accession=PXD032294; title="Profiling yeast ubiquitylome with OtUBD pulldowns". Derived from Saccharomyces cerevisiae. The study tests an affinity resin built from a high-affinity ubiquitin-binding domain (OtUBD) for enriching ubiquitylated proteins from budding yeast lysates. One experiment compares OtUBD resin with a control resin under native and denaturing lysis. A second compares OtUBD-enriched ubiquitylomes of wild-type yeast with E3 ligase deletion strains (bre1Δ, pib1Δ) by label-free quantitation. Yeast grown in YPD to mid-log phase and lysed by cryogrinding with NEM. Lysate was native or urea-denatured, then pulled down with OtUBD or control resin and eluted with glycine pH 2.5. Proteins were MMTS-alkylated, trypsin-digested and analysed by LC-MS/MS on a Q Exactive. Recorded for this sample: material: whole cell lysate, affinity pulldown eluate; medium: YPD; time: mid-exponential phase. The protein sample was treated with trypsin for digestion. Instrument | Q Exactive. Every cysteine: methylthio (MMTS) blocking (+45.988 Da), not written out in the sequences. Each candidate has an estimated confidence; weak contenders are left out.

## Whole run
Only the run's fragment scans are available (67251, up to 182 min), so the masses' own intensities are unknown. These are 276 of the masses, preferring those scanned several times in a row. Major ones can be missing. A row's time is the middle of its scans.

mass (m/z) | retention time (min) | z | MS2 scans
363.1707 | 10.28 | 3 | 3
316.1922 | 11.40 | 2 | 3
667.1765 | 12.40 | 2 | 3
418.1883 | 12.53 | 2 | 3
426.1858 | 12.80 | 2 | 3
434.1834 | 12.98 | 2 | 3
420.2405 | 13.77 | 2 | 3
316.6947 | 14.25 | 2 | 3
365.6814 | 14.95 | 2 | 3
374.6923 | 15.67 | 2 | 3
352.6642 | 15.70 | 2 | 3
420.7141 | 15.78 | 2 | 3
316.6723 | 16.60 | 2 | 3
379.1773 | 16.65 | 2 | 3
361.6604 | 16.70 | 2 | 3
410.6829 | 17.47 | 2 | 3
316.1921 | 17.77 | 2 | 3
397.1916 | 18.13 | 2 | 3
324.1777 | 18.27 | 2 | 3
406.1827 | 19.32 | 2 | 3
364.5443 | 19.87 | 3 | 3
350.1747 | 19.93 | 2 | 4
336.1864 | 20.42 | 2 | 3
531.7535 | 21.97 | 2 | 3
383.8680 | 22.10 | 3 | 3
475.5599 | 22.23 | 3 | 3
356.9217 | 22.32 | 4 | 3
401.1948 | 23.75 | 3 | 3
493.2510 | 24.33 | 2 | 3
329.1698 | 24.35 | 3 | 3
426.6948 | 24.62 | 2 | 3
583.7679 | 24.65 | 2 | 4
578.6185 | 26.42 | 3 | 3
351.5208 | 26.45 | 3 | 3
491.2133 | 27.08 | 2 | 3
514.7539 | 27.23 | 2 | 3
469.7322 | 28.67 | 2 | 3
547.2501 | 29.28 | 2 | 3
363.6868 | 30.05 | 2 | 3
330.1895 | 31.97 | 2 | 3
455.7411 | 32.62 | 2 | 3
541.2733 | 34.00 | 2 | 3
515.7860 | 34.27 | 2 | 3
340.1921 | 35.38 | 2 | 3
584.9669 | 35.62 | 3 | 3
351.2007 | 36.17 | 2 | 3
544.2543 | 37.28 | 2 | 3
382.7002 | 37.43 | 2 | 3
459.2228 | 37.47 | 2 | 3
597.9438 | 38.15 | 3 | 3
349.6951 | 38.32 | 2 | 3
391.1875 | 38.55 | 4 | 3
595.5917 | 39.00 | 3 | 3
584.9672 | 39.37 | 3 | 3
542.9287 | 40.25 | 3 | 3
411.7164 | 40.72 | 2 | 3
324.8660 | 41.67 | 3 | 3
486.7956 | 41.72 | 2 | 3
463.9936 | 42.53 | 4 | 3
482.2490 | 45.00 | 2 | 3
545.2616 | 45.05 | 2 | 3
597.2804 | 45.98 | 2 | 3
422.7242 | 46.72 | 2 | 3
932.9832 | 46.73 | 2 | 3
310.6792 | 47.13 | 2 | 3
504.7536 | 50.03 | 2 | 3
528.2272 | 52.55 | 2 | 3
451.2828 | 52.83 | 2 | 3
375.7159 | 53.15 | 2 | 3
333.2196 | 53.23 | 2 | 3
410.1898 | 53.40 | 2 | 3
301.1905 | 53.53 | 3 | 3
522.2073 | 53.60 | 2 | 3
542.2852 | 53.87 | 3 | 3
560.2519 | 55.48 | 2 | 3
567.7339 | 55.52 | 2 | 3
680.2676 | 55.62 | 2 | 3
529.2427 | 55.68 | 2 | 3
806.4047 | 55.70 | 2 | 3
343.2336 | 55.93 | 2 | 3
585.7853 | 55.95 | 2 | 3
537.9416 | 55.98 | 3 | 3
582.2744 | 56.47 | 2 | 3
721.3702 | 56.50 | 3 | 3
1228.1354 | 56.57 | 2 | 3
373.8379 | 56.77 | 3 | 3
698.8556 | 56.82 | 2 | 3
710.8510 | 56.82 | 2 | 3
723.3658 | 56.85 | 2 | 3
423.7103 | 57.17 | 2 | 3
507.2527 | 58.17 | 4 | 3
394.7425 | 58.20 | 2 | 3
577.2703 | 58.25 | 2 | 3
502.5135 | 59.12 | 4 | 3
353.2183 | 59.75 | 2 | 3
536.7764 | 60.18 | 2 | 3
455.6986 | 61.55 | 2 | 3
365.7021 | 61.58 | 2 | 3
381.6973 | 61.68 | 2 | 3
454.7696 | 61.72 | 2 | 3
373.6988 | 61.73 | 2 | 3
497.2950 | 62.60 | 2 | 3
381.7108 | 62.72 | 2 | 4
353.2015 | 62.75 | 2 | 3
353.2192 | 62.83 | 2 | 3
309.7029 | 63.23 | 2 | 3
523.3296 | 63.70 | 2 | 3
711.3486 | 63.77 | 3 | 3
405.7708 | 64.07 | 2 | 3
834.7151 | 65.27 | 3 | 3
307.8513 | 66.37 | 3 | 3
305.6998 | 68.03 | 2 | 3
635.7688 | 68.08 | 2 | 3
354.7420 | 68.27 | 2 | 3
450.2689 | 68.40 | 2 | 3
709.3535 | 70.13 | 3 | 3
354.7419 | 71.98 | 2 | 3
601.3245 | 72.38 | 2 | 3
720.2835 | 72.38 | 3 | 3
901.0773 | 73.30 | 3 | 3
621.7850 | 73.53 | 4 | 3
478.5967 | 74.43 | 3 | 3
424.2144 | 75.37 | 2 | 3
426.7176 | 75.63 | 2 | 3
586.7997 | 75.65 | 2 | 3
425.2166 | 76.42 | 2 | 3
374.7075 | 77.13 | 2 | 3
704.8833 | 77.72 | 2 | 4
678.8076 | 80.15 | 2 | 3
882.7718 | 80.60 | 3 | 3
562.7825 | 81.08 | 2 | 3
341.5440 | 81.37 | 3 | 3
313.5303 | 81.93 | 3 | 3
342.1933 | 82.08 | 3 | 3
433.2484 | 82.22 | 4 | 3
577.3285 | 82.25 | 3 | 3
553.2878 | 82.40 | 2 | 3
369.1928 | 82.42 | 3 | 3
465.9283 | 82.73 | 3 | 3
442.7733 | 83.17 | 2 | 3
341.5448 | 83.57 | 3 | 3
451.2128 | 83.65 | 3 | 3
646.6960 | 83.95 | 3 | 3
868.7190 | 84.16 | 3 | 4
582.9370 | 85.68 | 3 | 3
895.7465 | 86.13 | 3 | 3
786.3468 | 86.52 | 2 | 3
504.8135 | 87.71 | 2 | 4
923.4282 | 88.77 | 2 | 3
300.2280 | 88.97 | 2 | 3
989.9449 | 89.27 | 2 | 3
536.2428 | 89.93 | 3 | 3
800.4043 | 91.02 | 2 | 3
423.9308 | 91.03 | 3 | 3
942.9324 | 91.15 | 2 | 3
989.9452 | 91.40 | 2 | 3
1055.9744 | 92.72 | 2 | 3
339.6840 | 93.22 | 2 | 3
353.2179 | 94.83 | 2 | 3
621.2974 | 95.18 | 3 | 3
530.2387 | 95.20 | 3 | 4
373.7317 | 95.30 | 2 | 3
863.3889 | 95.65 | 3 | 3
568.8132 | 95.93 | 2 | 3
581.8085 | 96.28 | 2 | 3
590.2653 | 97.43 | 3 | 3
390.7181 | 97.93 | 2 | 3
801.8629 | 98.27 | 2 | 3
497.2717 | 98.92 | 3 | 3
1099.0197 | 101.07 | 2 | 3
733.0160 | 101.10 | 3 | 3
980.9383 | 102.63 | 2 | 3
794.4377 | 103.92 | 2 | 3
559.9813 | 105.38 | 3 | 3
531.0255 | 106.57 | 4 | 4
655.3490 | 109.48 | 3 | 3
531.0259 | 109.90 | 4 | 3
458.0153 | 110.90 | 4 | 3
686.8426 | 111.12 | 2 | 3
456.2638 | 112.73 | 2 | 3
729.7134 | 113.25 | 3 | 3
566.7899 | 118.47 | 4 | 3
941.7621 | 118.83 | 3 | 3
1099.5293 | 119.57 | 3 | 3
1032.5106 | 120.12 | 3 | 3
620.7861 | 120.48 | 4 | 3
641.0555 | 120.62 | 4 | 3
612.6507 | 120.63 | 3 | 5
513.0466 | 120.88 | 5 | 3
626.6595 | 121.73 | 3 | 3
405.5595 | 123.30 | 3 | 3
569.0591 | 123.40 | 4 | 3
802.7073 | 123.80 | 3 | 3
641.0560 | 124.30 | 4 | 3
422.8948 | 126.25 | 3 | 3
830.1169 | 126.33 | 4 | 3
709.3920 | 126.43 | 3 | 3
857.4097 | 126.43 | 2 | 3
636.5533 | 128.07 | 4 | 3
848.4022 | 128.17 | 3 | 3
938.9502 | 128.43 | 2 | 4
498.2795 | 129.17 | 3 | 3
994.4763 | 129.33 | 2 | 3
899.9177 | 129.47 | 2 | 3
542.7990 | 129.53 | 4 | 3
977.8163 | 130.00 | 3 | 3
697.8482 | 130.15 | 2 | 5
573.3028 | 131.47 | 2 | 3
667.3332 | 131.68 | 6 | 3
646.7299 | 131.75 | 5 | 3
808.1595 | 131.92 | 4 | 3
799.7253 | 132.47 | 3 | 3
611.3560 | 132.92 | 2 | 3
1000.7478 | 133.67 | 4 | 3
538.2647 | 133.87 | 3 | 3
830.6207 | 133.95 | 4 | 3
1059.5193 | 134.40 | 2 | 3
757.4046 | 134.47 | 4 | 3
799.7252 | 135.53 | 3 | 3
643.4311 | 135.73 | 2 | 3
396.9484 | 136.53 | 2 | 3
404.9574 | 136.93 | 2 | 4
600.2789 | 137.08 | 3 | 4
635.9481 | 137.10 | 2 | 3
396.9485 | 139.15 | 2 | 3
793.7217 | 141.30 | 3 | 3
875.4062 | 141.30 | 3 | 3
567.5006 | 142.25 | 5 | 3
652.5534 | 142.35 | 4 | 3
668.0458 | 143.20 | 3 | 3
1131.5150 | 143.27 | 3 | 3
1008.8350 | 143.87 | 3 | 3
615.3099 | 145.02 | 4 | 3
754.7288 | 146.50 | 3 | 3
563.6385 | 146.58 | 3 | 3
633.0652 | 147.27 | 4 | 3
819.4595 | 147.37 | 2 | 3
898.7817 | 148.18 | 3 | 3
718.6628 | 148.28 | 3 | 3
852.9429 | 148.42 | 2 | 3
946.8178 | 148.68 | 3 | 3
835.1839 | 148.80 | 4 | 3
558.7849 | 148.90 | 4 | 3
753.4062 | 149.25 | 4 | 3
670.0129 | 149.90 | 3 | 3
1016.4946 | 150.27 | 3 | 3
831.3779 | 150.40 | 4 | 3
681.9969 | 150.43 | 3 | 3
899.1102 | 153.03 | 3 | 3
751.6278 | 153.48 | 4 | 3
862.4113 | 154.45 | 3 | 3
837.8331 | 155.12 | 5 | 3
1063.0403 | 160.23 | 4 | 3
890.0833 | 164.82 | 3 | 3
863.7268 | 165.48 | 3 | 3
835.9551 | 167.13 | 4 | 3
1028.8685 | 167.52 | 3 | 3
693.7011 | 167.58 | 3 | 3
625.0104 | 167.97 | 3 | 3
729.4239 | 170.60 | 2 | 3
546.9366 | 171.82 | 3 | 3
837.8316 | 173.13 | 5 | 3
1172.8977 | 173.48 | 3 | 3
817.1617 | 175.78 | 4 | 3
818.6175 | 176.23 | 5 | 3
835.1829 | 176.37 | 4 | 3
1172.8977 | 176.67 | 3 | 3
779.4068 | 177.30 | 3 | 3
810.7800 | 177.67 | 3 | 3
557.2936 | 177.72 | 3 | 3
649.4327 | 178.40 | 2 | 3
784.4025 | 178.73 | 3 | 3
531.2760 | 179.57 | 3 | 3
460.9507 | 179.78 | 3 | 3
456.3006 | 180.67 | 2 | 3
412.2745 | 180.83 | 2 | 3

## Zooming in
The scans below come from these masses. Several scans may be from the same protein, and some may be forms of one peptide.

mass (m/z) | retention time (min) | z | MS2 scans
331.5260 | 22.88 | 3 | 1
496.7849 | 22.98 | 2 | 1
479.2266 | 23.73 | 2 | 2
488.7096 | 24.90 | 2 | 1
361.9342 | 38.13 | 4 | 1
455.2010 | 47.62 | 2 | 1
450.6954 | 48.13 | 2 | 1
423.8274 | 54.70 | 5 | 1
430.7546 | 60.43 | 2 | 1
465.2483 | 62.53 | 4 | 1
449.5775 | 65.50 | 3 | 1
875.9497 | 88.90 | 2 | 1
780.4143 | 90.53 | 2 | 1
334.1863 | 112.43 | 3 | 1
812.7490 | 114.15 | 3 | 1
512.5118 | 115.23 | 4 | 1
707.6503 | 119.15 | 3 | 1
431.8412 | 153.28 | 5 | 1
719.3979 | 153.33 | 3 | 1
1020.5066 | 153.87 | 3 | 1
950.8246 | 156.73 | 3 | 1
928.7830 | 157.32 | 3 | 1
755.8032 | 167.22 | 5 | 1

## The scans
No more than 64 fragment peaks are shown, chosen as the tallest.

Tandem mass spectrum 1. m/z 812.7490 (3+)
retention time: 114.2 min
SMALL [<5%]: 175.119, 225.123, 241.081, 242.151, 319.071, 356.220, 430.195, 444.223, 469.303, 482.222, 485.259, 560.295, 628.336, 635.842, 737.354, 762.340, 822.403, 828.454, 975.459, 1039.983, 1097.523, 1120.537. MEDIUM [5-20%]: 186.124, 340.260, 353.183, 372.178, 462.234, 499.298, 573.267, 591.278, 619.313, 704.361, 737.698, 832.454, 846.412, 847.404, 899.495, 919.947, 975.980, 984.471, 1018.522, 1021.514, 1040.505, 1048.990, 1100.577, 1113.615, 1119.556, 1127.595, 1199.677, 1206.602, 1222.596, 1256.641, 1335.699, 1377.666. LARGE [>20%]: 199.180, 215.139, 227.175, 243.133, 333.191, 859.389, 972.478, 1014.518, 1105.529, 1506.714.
Marked peaks:
int GK 186.124
a2 199.180
int IE-CO 215.139
int IE-H2O 225.123
b2 227.175
int IE 243.133
y2 333.191
b3 340.260
int IIE 356.220
int IEE 372.178
y3-H2O 444.223
y3 462.234
b4 469.303
int IIEE 485.259
y9^2 560.295
y4-H2O 573.267
y4 591.278
y5 704.361
y19^3 737.354
y6 832.454
y15^2 846.412
y16^2 919.947
y17-H2O^2 975.459
y17^2 984.471
y8 1018.522
y18-H2O^2 1039.983
y18^2 1048.990
y19^2 1105.529
y9 1119.556
y10 1206.602
y12 1377.666
y13 1506.714
Possible identities: {"LIIEEFGKEGNSTGEKIEEWK": "99%"}

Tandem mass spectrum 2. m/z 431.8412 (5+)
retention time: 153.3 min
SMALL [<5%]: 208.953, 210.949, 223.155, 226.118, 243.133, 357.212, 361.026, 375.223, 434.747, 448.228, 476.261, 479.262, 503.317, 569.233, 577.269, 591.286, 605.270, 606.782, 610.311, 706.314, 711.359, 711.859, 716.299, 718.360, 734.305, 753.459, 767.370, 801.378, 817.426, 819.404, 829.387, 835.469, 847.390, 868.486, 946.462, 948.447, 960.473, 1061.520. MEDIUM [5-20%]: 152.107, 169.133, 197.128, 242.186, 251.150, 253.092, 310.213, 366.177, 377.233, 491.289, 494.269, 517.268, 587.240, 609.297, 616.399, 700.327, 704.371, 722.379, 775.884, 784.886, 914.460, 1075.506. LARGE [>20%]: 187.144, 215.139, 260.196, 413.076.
Marked peaks:
a2 187.144
b2-H2O 197.128
b2 215.139
y2-H2O 242.186
y2 260.196
b3-H2O 310.213
y3-H2O 357.212
int LDH 366.177
y3 375.223
y6^2 377.233
y7^2 434.747
int LLDH 479.262
y8^2 491.289
int DHLK 494.269
y4 503.317
y5 616.399
y6 753.459
y7 868.486
b8 914.460
b9 1061.520
Possible identities: {"LTLEEGRDFLLDHLKDIK": "99%"}

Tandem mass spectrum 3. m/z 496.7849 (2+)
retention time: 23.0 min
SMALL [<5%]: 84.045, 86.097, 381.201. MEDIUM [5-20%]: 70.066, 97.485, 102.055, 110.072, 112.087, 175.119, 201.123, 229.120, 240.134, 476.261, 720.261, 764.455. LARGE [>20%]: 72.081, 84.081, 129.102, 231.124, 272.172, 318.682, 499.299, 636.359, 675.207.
Marked peaks:
P immonium 70.066
V immonium 72.081
E-H2O immonium 84.045
K-NH3 immonium 84.081
L/I immonium 86.097
E immonium 102.055
H immonium 110.072
R-NH3 immonium 112.087
y1 175.119
a2 201.123
b2 229.120
y5^2 318.682
b4-H2O 476.261
y4 499.299
y5 636.359
y6 764.455
Possible identities: {"VEKHPNLR": "98%"}

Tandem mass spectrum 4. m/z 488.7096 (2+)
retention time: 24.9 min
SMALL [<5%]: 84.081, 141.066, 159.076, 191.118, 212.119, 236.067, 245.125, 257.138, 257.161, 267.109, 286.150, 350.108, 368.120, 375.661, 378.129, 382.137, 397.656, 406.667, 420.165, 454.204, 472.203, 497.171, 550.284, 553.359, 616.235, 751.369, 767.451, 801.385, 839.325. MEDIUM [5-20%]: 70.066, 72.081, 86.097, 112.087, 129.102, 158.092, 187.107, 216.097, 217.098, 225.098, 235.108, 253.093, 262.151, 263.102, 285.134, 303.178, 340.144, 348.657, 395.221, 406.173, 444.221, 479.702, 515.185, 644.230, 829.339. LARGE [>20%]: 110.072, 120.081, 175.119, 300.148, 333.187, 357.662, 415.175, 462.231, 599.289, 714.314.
Marked peaks:
H immonium 110.072
R-NH3 immonium 112.087
F immonium 120.081
int AS-H2O 141.066
y1-NH3 158.092
int AS 159.076
y1 175.119
int DH-CO 225.098
a2 235.108
y2-NH3 245.125
int DH 253.093
y2 262.151
b2 263.102
int HE 267.109
y5^2 300.148
y3 333.187
y6-H2O^2 348.657
y6^2 357.662
int DDH 368.120
b3 378.129
int DHE 382.137
y7-H2O^2 406.173
y7^2 415.175
y4-H2O 444.221
y4 462.231
prec-H2O^2 479.702
b4 515.185
y5 599.289
a5 616.235
b5 644.230
y6 714.314
y7 829.339
Possible identities: {"FDDHEASR": "99%"}

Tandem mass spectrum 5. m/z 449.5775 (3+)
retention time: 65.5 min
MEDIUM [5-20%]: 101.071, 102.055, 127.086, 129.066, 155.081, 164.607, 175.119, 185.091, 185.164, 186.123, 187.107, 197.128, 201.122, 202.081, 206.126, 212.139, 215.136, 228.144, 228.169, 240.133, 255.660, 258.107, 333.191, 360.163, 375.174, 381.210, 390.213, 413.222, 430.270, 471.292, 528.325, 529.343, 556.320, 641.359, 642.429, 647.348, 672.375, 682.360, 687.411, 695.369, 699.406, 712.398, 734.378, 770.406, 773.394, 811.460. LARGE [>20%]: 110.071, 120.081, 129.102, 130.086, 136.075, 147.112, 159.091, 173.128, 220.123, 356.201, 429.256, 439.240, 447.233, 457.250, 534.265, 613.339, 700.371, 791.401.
Marked peaks:
Q immonium 101.071
y1-H2O 129.102
y1-NH3 130.086
y1 147.112
W immonium 159.091
int TV-CO 173.128
int TV 201.122
int SGG 202.081
b4-H2O^2 220.123
b2 228.144
y2 333.191
b3 356.201
y3 390.213
a4 429.256
b4-H2O 439.240
y4 447.233
b4 457.250
a5 528.325
y5 534.265
b5 556.320
b6 613.339
y6 647.348
a7 672.375
b7-H2O 682.360
b7 700.371
y7 734.378
y8-H2O 773.394
y8 791.401
Possible identities: {"RAQTVGSLSGGWK": "99%"}

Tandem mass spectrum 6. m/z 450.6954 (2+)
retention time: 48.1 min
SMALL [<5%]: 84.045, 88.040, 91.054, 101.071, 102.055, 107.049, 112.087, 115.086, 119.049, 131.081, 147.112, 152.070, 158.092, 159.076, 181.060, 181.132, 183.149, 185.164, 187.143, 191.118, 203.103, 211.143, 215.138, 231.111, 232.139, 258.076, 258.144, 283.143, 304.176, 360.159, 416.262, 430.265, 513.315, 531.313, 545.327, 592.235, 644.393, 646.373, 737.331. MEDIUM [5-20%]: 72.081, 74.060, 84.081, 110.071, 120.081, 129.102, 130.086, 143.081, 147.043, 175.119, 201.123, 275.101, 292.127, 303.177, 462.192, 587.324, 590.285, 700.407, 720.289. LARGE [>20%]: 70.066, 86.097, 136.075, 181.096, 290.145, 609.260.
Marked peaks:
Q-NH3 immonium 84.045
D immonium 88.040
Q immonium 101.071
R-NH3 immonium 112.087
F immonium 120.081
Y immonium 136.075
y1-NH3 158.092
y1 175.119
b2-NH3 275.101
y2 290.145
b2 292.127
y6-H2O^2 360.159
y4 462.192
y5-NH3 592.235
y5 609.260
y6-NH3 720.289
Possible identities: {"YQFGDDR": "99%"}

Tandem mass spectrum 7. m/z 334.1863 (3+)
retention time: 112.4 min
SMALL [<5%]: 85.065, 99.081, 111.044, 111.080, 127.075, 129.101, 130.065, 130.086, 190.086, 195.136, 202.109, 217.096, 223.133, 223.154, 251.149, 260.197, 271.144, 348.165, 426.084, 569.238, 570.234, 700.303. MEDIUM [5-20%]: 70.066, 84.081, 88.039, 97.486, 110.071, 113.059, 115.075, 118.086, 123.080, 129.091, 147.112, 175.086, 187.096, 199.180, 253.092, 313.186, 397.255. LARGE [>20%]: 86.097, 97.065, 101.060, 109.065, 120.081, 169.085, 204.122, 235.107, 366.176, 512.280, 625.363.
Marked peaks:
K-NH3 immonium 84.081
L/I immonium 86.097
a1 88.039
H immonium 110.071
F immonium 120.081
y1-H2O 129.101
y1-NH3 130.086
y1 147.112
int HL-CO 223.154
a2 235.107
int HL 251.149
int DH 253.092
y2 260.197
y5^2 313.186
int LDH 366.176
y3 397.255
y4 512.280
y5 625.363
Possible identities: {"DFLLDHLK": "99%"}

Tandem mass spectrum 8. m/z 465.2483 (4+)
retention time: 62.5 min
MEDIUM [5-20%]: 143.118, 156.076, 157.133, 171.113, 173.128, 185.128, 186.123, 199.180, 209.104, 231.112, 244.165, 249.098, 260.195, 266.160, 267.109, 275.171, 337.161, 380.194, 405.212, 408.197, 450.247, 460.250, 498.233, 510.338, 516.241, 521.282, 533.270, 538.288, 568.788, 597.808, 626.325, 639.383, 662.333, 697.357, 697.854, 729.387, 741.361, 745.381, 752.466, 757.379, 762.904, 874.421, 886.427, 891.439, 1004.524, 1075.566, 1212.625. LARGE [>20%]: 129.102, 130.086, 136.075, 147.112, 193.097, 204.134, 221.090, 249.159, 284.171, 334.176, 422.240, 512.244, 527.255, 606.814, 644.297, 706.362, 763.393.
Marked peaks:
y1-H2O 129.102
y1-NH3 130.086
Y immonium 136.075
a2 143.118
y1 147.112
int IA-CO 157.133
b2 171.113
int IA 185.128
int GY-CO 193.097
int HA 209.104
int GY 221.090
int EH-H2O 249.098
y2-H2O 266.160
int EH 267.109
y2 284.171
b3 334.176
int AQH 337.161
int GYIA 405.212
int AQHA 408.197
int IAQH 450.247
y4 527.255
y9^2 538.288
y10-H2O^2 597.808
y10^2 606.814
y5 626.325
y11-NH3^2 662.333
y12-H2O^2 697.357
y12-NH3^2 697.854
y12^2 706.362
y6-H2O 745.381
y13^2 762.904
y7-NH3 874.421
y7 891.439
y8 1004.524
y9 1075.566
y10 1212.625
Possible identities: {"IGYIAQHALQHVNEHK": "99%"}

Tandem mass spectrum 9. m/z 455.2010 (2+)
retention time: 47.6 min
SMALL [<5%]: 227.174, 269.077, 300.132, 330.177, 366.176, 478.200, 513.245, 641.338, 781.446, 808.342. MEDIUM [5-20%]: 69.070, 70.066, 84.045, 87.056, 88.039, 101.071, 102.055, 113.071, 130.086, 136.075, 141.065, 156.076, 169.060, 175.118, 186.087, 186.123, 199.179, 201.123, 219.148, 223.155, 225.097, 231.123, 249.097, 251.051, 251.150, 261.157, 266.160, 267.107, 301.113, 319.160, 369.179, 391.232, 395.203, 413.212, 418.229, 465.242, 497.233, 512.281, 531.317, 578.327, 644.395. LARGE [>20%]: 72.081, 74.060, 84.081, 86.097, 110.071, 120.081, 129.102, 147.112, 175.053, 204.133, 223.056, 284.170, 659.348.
Marked peaks:
V immonium 72.081
a1 74.060
E-H2O immonium 84.045
K-NH3 immonium 84.081
E immonium 102.055
H immonium 110.071
F immonium 120.081
y1-H2O 129.102
y1-NH3 130.086
y1 147.112
a2 223.056
b2 251.051
y2-H2O 266.160
y2 284.170
y5^2 330.177
int VEH 366.176
y3-H2O 395.203
y3 413.212
y4 512.281
int FVEH 513.245
y5-H2O 641.338
y5 659.348
y6 808.342
Possible identities: {"TCFVEHK": "99%"}

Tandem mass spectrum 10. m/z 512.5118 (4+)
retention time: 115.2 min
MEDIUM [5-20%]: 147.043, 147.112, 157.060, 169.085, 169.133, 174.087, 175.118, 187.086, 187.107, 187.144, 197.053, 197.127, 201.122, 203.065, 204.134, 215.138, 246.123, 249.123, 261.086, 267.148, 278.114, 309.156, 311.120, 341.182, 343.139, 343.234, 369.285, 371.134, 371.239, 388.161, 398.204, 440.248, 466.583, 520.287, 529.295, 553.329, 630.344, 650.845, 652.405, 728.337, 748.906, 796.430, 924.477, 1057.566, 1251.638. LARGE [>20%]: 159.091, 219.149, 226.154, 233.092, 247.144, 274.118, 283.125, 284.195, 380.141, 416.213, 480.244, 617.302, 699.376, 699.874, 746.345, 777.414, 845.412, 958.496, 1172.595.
Marked peaks:
y1 147.112
W immonium 159.091
b2-NH3 261.086
b2 278.114
y5^2 309.156
int PKD 341.182
int NSW 388.161
int VPKD 440.248
y12^3 466.583
y4 480.244
y9-H2O^2 520.287
int PKDVL 553.329
y5 617.302
y11^2 650.845
int PKDVLV 652.405
y12^2 699.376
y12^2 isotope 699.874
y6-H2O 728.337
y6 746.345
y13^2 748.906
y7 845.412
y8 958.496
y9 1057.566
y10 1172.595
Possible identities: {"YNSWVPKDVLVEHGFEK": "99%"}

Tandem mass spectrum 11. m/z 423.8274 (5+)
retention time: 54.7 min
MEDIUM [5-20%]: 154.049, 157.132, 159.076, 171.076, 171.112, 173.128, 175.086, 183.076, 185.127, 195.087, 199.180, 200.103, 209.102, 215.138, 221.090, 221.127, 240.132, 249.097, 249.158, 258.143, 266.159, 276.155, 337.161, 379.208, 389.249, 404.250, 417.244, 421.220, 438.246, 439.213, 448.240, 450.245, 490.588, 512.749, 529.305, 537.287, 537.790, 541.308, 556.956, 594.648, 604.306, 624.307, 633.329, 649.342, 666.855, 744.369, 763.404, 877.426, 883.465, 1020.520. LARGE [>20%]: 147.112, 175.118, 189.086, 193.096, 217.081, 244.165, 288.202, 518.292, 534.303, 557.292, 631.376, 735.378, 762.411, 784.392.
Compared with scan 8, the neutral mass is about 257.14 Da heavier. Shared peaks include that scan's b2 and y1. Moved by the same mass, divided by the ion's charge: scan 8's y2 to 541.308 (y4 here), y4 to 784.392 (y6 here), y5 to 883.465 (y7 here), y9^2 to 666.855 (y11^2 here), y10^2 to 735.378 (y12^2 here).
Marked peaks:
y1 147.112
b2 171.112
y2-H2O 258.143
y2 276.155
int AQH 337.161
int LQH 379.208
y3 404.250
y10^3 421.220
int IAQH 450.245
y12^3 490.588
b5 518.292
y4 541.308
y14^3 556.956
y14^3 isotope 557.292
y15^3 594.648
y11^2 666.855
y12^2 735.378
y6 784.392
y7 883.465
y8 1020.520
Possible identities: {"IGYIAQHALQHVNEHKEK": "99%"}

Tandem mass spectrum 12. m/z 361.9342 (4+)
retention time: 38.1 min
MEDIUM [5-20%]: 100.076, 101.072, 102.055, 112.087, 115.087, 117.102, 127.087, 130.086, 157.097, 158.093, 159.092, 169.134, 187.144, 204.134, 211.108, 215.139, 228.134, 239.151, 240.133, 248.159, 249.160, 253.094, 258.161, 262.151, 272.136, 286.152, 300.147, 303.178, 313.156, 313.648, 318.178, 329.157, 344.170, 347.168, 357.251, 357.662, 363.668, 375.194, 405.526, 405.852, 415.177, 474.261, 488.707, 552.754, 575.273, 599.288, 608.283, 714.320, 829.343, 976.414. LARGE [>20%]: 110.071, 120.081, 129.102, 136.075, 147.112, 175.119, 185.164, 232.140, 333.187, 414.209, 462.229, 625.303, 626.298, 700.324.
Against scan 4, this peptide measures about 468.30 Da heavier. Recurring here: that scan's y3, y4, y5, y5^2, y6, y6^2, y7 and y7^2.
Marked peaks:
Q immonium 101.072
E immonium 102.055
H immonium 110.071
R-NH3 immonium 112.087
F immonium 120.081
y1-NH3 158.093
y1 175.119
a2 185.164
y2 262.151
y5^2 300.147
y3 333.187
y6^2 357.662
y7^2 415.177
y4 462.229
y8^2 488.707
y9^2 552.754
y5 599.288
y10-NH3^2 608.283
y6 714.320
y7 829.343
y8 976.414
Possible identities: {"LVQKFDDHEASR": "99%"}

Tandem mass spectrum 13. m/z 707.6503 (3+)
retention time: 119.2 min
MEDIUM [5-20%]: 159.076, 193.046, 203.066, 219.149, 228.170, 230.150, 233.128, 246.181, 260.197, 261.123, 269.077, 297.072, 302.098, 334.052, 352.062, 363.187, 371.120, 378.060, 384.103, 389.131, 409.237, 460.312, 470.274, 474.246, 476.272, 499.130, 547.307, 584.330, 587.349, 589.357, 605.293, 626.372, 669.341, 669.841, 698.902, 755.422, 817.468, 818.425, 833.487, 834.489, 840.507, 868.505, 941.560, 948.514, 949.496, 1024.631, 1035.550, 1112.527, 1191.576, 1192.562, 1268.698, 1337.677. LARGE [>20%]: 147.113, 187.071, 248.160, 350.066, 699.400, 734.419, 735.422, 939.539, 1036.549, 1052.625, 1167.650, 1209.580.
Marked peaks:
y1 147.113
a2 159.076
b2 187.071
y2 260.197
b3 302.098
int DSC-H2O 334.052
int DSC 352.062
b4-H2O 371.120
int SCF 384.103
b4 389.131
y4 460.312
int DSCF 499.130
y5 589.357
y10^2 605.293
y11^2 669.341
y11^2 isotope 669.841
y7 818.425
y9 1112.527
y10-H2O 1191.576
y10-NH3 1192.562
y10 1209.580
y11 1337.677
Possible identities: {"ADDSCFVKPYMNDETVIK": "99%"}

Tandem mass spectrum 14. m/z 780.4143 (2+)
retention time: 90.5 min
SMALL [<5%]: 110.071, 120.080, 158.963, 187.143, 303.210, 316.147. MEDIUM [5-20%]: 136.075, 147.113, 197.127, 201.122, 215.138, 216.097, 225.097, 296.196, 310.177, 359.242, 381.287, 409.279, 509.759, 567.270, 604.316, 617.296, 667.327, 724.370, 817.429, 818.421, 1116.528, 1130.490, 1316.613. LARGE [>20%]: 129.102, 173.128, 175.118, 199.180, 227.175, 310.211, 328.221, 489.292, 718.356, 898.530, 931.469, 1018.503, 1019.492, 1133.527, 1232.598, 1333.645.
Marked peaks:
int TV-CO 173.128
y1 175.118
int LT-CO 187.143
int LT-H2O 197.127
a2 199.180
int TV 201.122
int LT 215.138
b2 227.175
y2 303.210
b3-H2O 310.211
int TVD 316.147
b3 328.221
b4-H2O 409.279
y3 489.292
y8^2 509.759
y9^2 567.270
y4 604.316
y11^2 667.327
y5 718.356
y6 817.429
y7 931.469
y8 1018.503
y9 1133.527
y10 1232.598
y11-NH3 1316.613
y11 1333.645
Possible identities: {"ILTVDSNVNDWKR": "99%"}

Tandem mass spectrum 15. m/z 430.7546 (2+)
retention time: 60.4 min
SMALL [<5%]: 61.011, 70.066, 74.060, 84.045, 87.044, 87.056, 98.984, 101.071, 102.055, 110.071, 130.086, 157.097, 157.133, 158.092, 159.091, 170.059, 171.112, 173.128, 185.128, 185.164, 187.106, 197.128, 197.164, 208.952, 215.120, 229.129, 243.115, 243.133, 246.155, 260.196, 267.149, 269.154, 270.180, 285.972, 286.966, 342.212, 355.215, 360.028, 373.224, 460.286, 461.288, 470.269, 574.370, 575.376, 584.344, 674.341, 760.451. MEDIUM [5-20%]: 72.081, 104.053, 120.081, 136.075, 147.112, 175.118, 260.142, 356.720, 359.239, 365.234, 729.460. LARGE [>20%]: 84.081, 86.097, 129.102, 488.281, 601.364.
Marked peaks:
E-H2O immonium 84.045
K-NH3 immonium 84.081
L/I immonium 86.097
E immonium 102.055
M immonium 104.053
int LA-CO 157.133
y1-NH3 158.092
y1 175.118
int LA 185.128
y2-NH3 229.129
b2-NH3 243.115
int LE 243.133
y2 246.155
b2 260.142
y3-NH3 342.212
b3-H2O 355.215
y6-NH3^2 356.720
y3 359.239
y6^2 365.234
b3 373.224
y4-H2O 470.269
y4 488.281
y5-NH3 584.344
y5 601.364
y6 729.460
Possible identities: {"MKLELAR": "99%"}

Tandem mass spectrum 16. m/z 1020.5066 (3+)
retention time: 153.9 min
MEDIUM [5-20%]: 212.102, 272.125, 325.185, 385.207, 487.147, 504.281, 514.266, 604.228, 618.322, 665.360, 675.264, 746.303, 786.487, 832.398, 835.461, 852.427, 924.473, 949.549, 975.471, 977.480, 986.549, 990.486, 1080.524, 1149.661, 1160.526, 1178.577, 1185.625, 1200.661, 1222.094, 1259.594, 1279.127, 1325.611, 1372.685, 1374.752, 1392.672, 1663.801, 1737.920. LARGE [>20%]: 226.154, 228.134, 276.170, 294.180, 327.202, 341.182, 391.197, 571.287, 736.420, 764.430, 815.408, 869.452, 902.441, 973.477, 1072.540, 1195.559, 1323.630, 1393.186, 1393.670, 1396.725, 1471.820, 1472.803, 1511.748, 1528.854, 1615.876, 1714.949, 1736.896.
Marked peaks:
int PN 212.102
int PK 226.154
int LN 228.134
b2 276.170
y2 294.180
int PNL 325.185
int NLV 327.202
int PKD 341.182
b3 391.197
b4 504.281
y4 514.266
y5 571.287
b5 618.322
int PKDPNL 665.360
y7 815.408
b14^2 832.398
b7 852.427
y8 902.441
y17-NH3^2 924.473
y9 973.477
y18^2 990.486
y10 1072.540
b9 1080.524
y11 1185.625
b10 1195.559
b11 1323.630
y25^2 1392.672
y13 1396.725
y14 1511.748
b14 1663.801
y16 1736.896
Possible identities: {"FKDLNSFLDDQPKDPNLVASPFGGYFK": "99%"}

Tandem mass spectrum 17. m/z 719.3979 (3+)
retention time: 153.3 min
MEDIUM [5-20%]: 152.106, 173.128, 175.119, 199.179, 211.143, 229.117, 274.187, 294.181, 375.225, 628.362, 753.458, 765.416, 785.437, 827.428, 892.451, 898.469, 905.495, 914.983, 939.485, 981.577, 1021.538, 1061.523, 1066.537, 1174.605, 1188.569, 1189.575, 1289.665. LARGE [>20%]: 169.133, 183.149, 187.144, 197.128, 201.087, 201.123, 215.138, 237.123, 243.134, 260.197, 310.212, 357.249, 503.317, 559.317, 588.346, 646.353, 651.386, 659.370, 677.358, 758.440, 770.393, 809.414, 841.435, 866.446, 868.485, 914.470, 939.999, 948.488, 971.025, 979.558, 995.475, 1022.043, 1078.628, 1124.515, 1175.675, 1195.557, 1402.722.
Marked peaks:
a2 187.144
b2-H2O 197.128
b2 215.138
y2 260.197
b3-H2O 310.212
y3 375.225
y4 503.317
y6 753.458
b13^2 770.393
y13^2 785.437
y14-NH3^2 841.435
y7 868.485
b16-H2O^2 939.485
b16^2 948.488
y16^2 971.025
y8 981.577
y17^2 1021.538
y17^2 isotope 1022.043
b9 1061.523
b10 1174.605
b12 1402.722
Possible identities: {"LTLEEGRDFLLDHLKDIK via the M+1 peak": "99%"}

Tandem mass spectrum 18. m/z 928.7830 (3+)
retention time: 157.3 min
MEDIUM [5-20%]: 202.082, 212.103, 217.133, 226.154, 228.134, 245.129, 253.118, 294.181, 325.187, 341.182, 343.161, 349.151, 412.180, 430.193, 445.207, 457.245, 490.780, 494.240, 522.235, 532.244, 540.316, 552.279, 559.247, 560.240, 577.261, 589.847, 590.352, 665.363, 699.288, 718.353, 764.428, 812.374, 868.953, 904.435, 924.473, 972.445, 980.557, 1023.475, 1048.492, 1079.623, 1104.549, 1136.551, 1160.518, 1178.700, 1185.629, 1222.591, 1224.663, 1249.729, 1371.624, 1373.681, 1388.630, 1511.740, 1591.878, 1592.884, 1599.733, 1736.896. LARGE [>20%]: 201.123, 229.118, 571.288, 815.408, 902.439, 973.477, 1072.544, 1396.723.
Relative to scan 16, this peptide measures about 275.17 Da lighter. The peaks in common include scan 16's y7, y8, y9, y10, y11, y13, y14 and y16. Shifted by that mass: that scan's b5 to 343.161 (b3 here), b7 to 577.261 (b5 here), b14 to 1388.630 (b12 here).
Marked peaks:
a2 201.123
int NS 202.082
int PN 212.103
int PF-CO 217.133
int PK 226.154
int LN 228.134
b2 229.118
int PF 245.129
y2 294.181
int PNL 325.187
int PKD 341.182
b3 343.161
int NSF 349.151
b4-H2O 412.180
b4 430.193
y3 457.245
int PFGGY 522.235
int PKDPN 552.279
b5-H2O 559.247
b5-NH3 560.240
y5 571.288
b5 577.261
int PKDPNL 665.363
y6 718.353
y7 815.408
y16^2 868.953
y8 902.439
y17-NH3^2 924.473
y9 973.477
y10 1072.544
y20^2 1104.549
y11 1185.629
b12 1388.630
y13 1396.723
y14 1511.740
b14 1599.733
y16 1736.896
Possible identities: {"DLNSFLDDQPKDPNLVASPFGGYFK": "90%"}

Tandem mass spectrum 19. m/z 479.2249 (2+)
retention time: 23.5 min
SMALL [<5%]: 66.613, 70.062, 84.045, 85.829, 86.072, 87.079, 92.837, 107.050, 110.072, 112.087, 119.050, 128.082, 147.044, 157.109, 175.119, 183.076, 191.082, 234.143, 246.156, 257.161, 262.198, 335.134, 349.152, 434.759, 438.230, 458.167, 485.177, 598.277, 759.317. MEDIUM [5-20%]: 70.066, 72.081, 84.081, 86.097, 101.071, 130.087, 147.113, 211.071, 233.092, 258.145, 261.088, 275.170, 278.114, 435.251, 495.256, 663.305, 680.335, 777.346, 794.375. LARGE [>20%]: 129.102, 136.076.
Marked peaks:
Q-NH3 immonium 84.045
K-NH3 immonium 84.081
Q immonium 101.071
y1-H2O 129.102
y1-NH3 130.087
Y immonium 136.076
y1 147.113
y2-H2O 257.161
y2-NH3 258.145
b2-NH3 261.088
y2 275.170
b2 278.114
b3 335.134
int QGY 349.152
y3 438.230
y4 495.256
y6-NH3 663.305
y6 680.335
y7-NH3 777.346
y7 794.375
Possible identities: {"YNGQGYQK": "99%"}

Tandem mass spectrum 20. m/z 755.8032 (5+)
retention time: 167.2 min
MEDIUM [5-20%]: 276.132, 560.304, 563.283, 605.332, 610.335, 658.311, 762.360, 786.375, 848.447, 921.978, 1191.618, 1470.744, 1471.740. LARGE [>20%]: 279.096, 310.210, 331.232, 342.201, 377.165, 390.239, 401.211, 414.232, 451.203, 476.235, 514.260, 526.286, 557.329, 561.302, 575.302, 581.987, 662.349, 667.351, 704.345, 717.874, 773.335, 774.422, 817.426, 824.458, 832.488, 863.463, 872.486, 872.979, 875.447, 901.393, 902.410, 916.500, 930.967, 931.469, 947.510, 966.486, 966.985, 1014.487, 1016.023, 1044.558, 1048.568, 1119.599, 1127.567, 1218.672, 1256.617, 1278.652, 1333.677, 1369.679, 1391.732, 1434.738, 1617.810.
Marked peaks:
int PVL 310.210
y3 331.232
int DLL 342.201
int KDAV 414.232
b8^2 451.203
b4 514.260
int PVLTD 526.286
y5 557.329
y10^2 560.304
y16^3 581.987
y12^2 667.351
y13^2 717.874
y14^2 774.422
b7 786.375
y7 832.488
y16-H2O^2 863.463
y16^2 872.486
b8 901.393
b16-H2O^2 921.978
b16^2 930.967
b16^2 isotope 931.469
y8 947.510
b17^2 966.486
b17^2 isotope 966.985
b9 1014.487
b18^2 1016.023
y9 1048.568
y10 1119.599
b10 1127.567
y11 1218.672
b11 1256.617
b23^2 1278.652
y12 1333.677
b12 1369.679
y13 1434.738
b13 1470.744
b27^2 1471.740
b14 1617.810
Possible identities: {"IREDSANDLLELTFKDAVPVLTDVATDFKPELAK via the M+1 peak": "99%"}

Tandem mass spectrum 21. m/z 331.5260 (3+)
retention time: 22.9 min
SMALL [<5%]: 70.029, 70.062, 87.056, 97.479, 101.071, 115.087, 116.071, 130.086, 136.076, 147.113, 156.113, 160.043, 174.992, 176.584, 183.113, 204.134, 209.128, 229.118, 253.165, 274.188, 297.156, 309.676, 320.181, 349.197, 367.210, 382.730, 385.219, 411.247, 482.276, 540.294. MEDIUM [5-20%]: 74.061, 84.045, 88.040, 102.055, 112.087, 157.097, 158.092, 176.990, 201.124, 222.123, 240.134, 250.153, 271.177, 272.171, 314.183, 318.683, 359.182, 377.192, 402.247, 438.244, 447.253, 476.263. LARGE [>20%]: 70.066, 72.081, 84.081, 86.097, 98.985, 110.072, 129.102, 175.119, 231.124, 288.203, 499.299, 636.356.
The same neutral mass as scan 3, at another charge and at about the same time. Recurring here: that scan's b2, y1, y4, y5 and y5^2.
Marked peaks:
P immonium 70.066
V immonium 72.081
E-H2O immonium 84.045
K-NH3 immonium 84.081
L/I immonium 86.097
N immonium 87.056
E immonium 102.055
H immonium 110.072
R-NH3 immonium 112.087
y1-NH3 158.092
y1 175.119
a2 201.124
b2 229.118
y4^2 250.153
y2-NH3 271.177
y2 288.203
y5^2 318.683
y6^2 382.730
y3-NH3 385.219
y3 402.247
y7-H2O^2 438.244
y7^2 447.253
b4-H2O 476.263
y4-NH3 482.276
y4 499.299
y5 636.356
Possible identities: {"VEKHPNLR": "99%"}

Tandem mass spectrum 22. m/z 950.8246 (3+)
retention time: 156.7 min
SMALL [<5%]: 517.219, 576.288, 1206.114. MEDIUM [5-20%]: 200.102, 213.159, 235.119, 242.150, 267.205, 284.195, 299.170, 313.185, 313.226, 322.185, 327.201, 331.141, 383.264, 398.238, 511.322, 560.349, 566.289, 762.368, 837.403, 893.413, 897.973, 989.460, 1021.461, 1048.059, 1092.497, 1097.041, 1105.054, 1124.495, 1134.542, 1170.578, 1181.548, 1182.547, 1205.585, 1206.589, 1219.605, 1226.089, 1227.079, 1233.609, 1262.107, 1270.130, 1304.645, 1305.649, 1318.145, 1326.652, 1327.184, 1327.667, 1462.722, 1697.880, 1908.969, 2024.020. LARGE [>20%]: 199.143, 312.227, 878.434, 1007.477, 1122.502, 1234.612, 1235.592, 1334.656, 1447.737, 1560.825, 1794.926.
Marked peaks:
b2 199.143
int AGA 200.102
int VI 213.159
int PH 235.119
int IAG 242.150
int VIA 284.195
b3 312.227
int IAGA 313.185
int AGAM 331.141
b4 383.264
b6 511.322
y4 566.289
y7 878.434
y15^2 897.973
y8-H2O 989.460
y8 1007.477
y18^2 1105.054
y9 1122.502
y19^2 1170.578
y21-NH3^2 1226.089
y21^2 1234.612
y10 1235.592
y22^2 1270.130
y23-NH3^2 1318.145
y23^2 1326.652
y11 1334.656
y12 1447.737
y13 1560.825
y14 1697.880
y15 1794.926
y16 1908.969
Possible identities: {"VVIAGAMWNNPHLLVLDEPTNYLDR": "99%"}

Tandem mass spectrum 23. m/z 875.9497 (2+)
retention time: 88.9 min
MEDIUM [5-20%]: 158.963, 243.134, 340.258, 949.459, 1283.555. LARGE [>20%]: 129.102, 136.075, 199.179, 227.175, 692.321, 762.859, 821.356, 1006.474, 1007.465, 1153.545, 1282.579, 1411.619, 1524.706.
Compared with scan 1, this peptide measures about 685.34 Da lighter. Shared peaks include that scan's b2 and b3. Moved by the same mass, divided by the ion's charge: that scan's y12 to 692.321 (y7 here), y13 to 821.356 (y8 here), y19^2 to 762.859 (y14^2 here).
Marked peaks:
y1-H2O 129.102
a2 199.179
b2 227.175
int IE 243.134
b3 340.258
y7 692.321
y14^2 762.859
y8 821.356
y9 949.459
y10 1006.474
y11 1153.545
y12 1282.579
y13 1411.619
y14 1524.706
Possible identities: {"LIIEEFGKEGNSTGEK": "99%"}

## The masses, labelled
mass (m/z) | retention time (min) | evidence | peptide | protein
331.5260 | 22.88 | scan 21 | VEKHPNLR | NEW1
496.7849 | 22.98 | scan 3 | VEKHPNLR | NEW1
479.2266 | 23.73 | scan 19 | YNGQGYQK | NEW1
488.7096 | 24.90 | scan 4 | FDDHEASR | NEW1
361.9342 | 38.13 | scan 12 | LVQKFDDHEASR | NEW1
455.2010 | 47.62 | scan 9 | TCFVEHK | NEW1
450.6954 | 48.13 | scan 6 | YQFGDDR | NEW1
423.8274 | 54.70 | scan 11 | IGYIAQHALQHVNEHKEK | NEW1
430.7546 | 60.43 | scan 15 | MKLELAR | NEW1
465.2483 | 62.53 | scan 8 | IGYIAQHALQHVNEHK | NEW1
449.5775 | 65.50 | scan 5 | RAQTVGSLSGGWK | NEW1
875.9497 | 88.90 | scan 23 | LIIEEFGKEGNSTGEK | NEW1
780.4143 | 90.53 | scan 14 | ILTVDSNVNDWKR | NEW1
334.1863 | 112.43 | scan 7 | DFLLDHLK | NEW1
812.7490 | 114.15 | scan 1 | LIIEEFGKEGNSTGEKIEEWK | NEW1
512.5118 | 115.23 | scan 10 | YNSWVPKDVLVEHGFEK | NEW1
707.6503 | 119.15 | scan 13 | ADDSCFVKPYMNDETVIK | NEW1
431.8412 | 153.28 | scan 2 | LTLEEGRDFLLDHLKDIK | NEW1
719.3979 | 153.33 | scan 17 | LTLEEGRDFLLDHLKDIK via the M+1 peak | NEW1
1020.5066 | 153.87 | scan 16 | FKDLNSFLDDQPKDPNLVASPFGGYFK | NEW1
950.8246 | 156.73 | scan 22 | VVIAGAMWNNPHLLVLDEPTNYLDR | NEW1
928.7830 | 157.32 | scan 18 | DLNSFLDDQPKDPNLVASPFGGYFK | NEW1
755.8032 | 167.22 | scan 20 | IREDSANDLLELTFKDAVPVLTDVATDFKPELAK via the M+1 peak | NEW1

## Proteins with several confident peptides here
- Scans 1, 2, 3, 4, 5, 6, 7, 8, 9, 10, 11, 12, 13, 14, 15, 16, 17, 18, 19, 20, 21, 22 and 23: 21 peptides of [NU+] prion formation protein 1 (NEW1, Q08972). These scans cover residues 6-32, 94-101, 163-183, 294-327, 474-509, 514-526, 633-639, 681-700, 870-895, 905-911, 970-998 and 1041-1065 of its 1196 residues.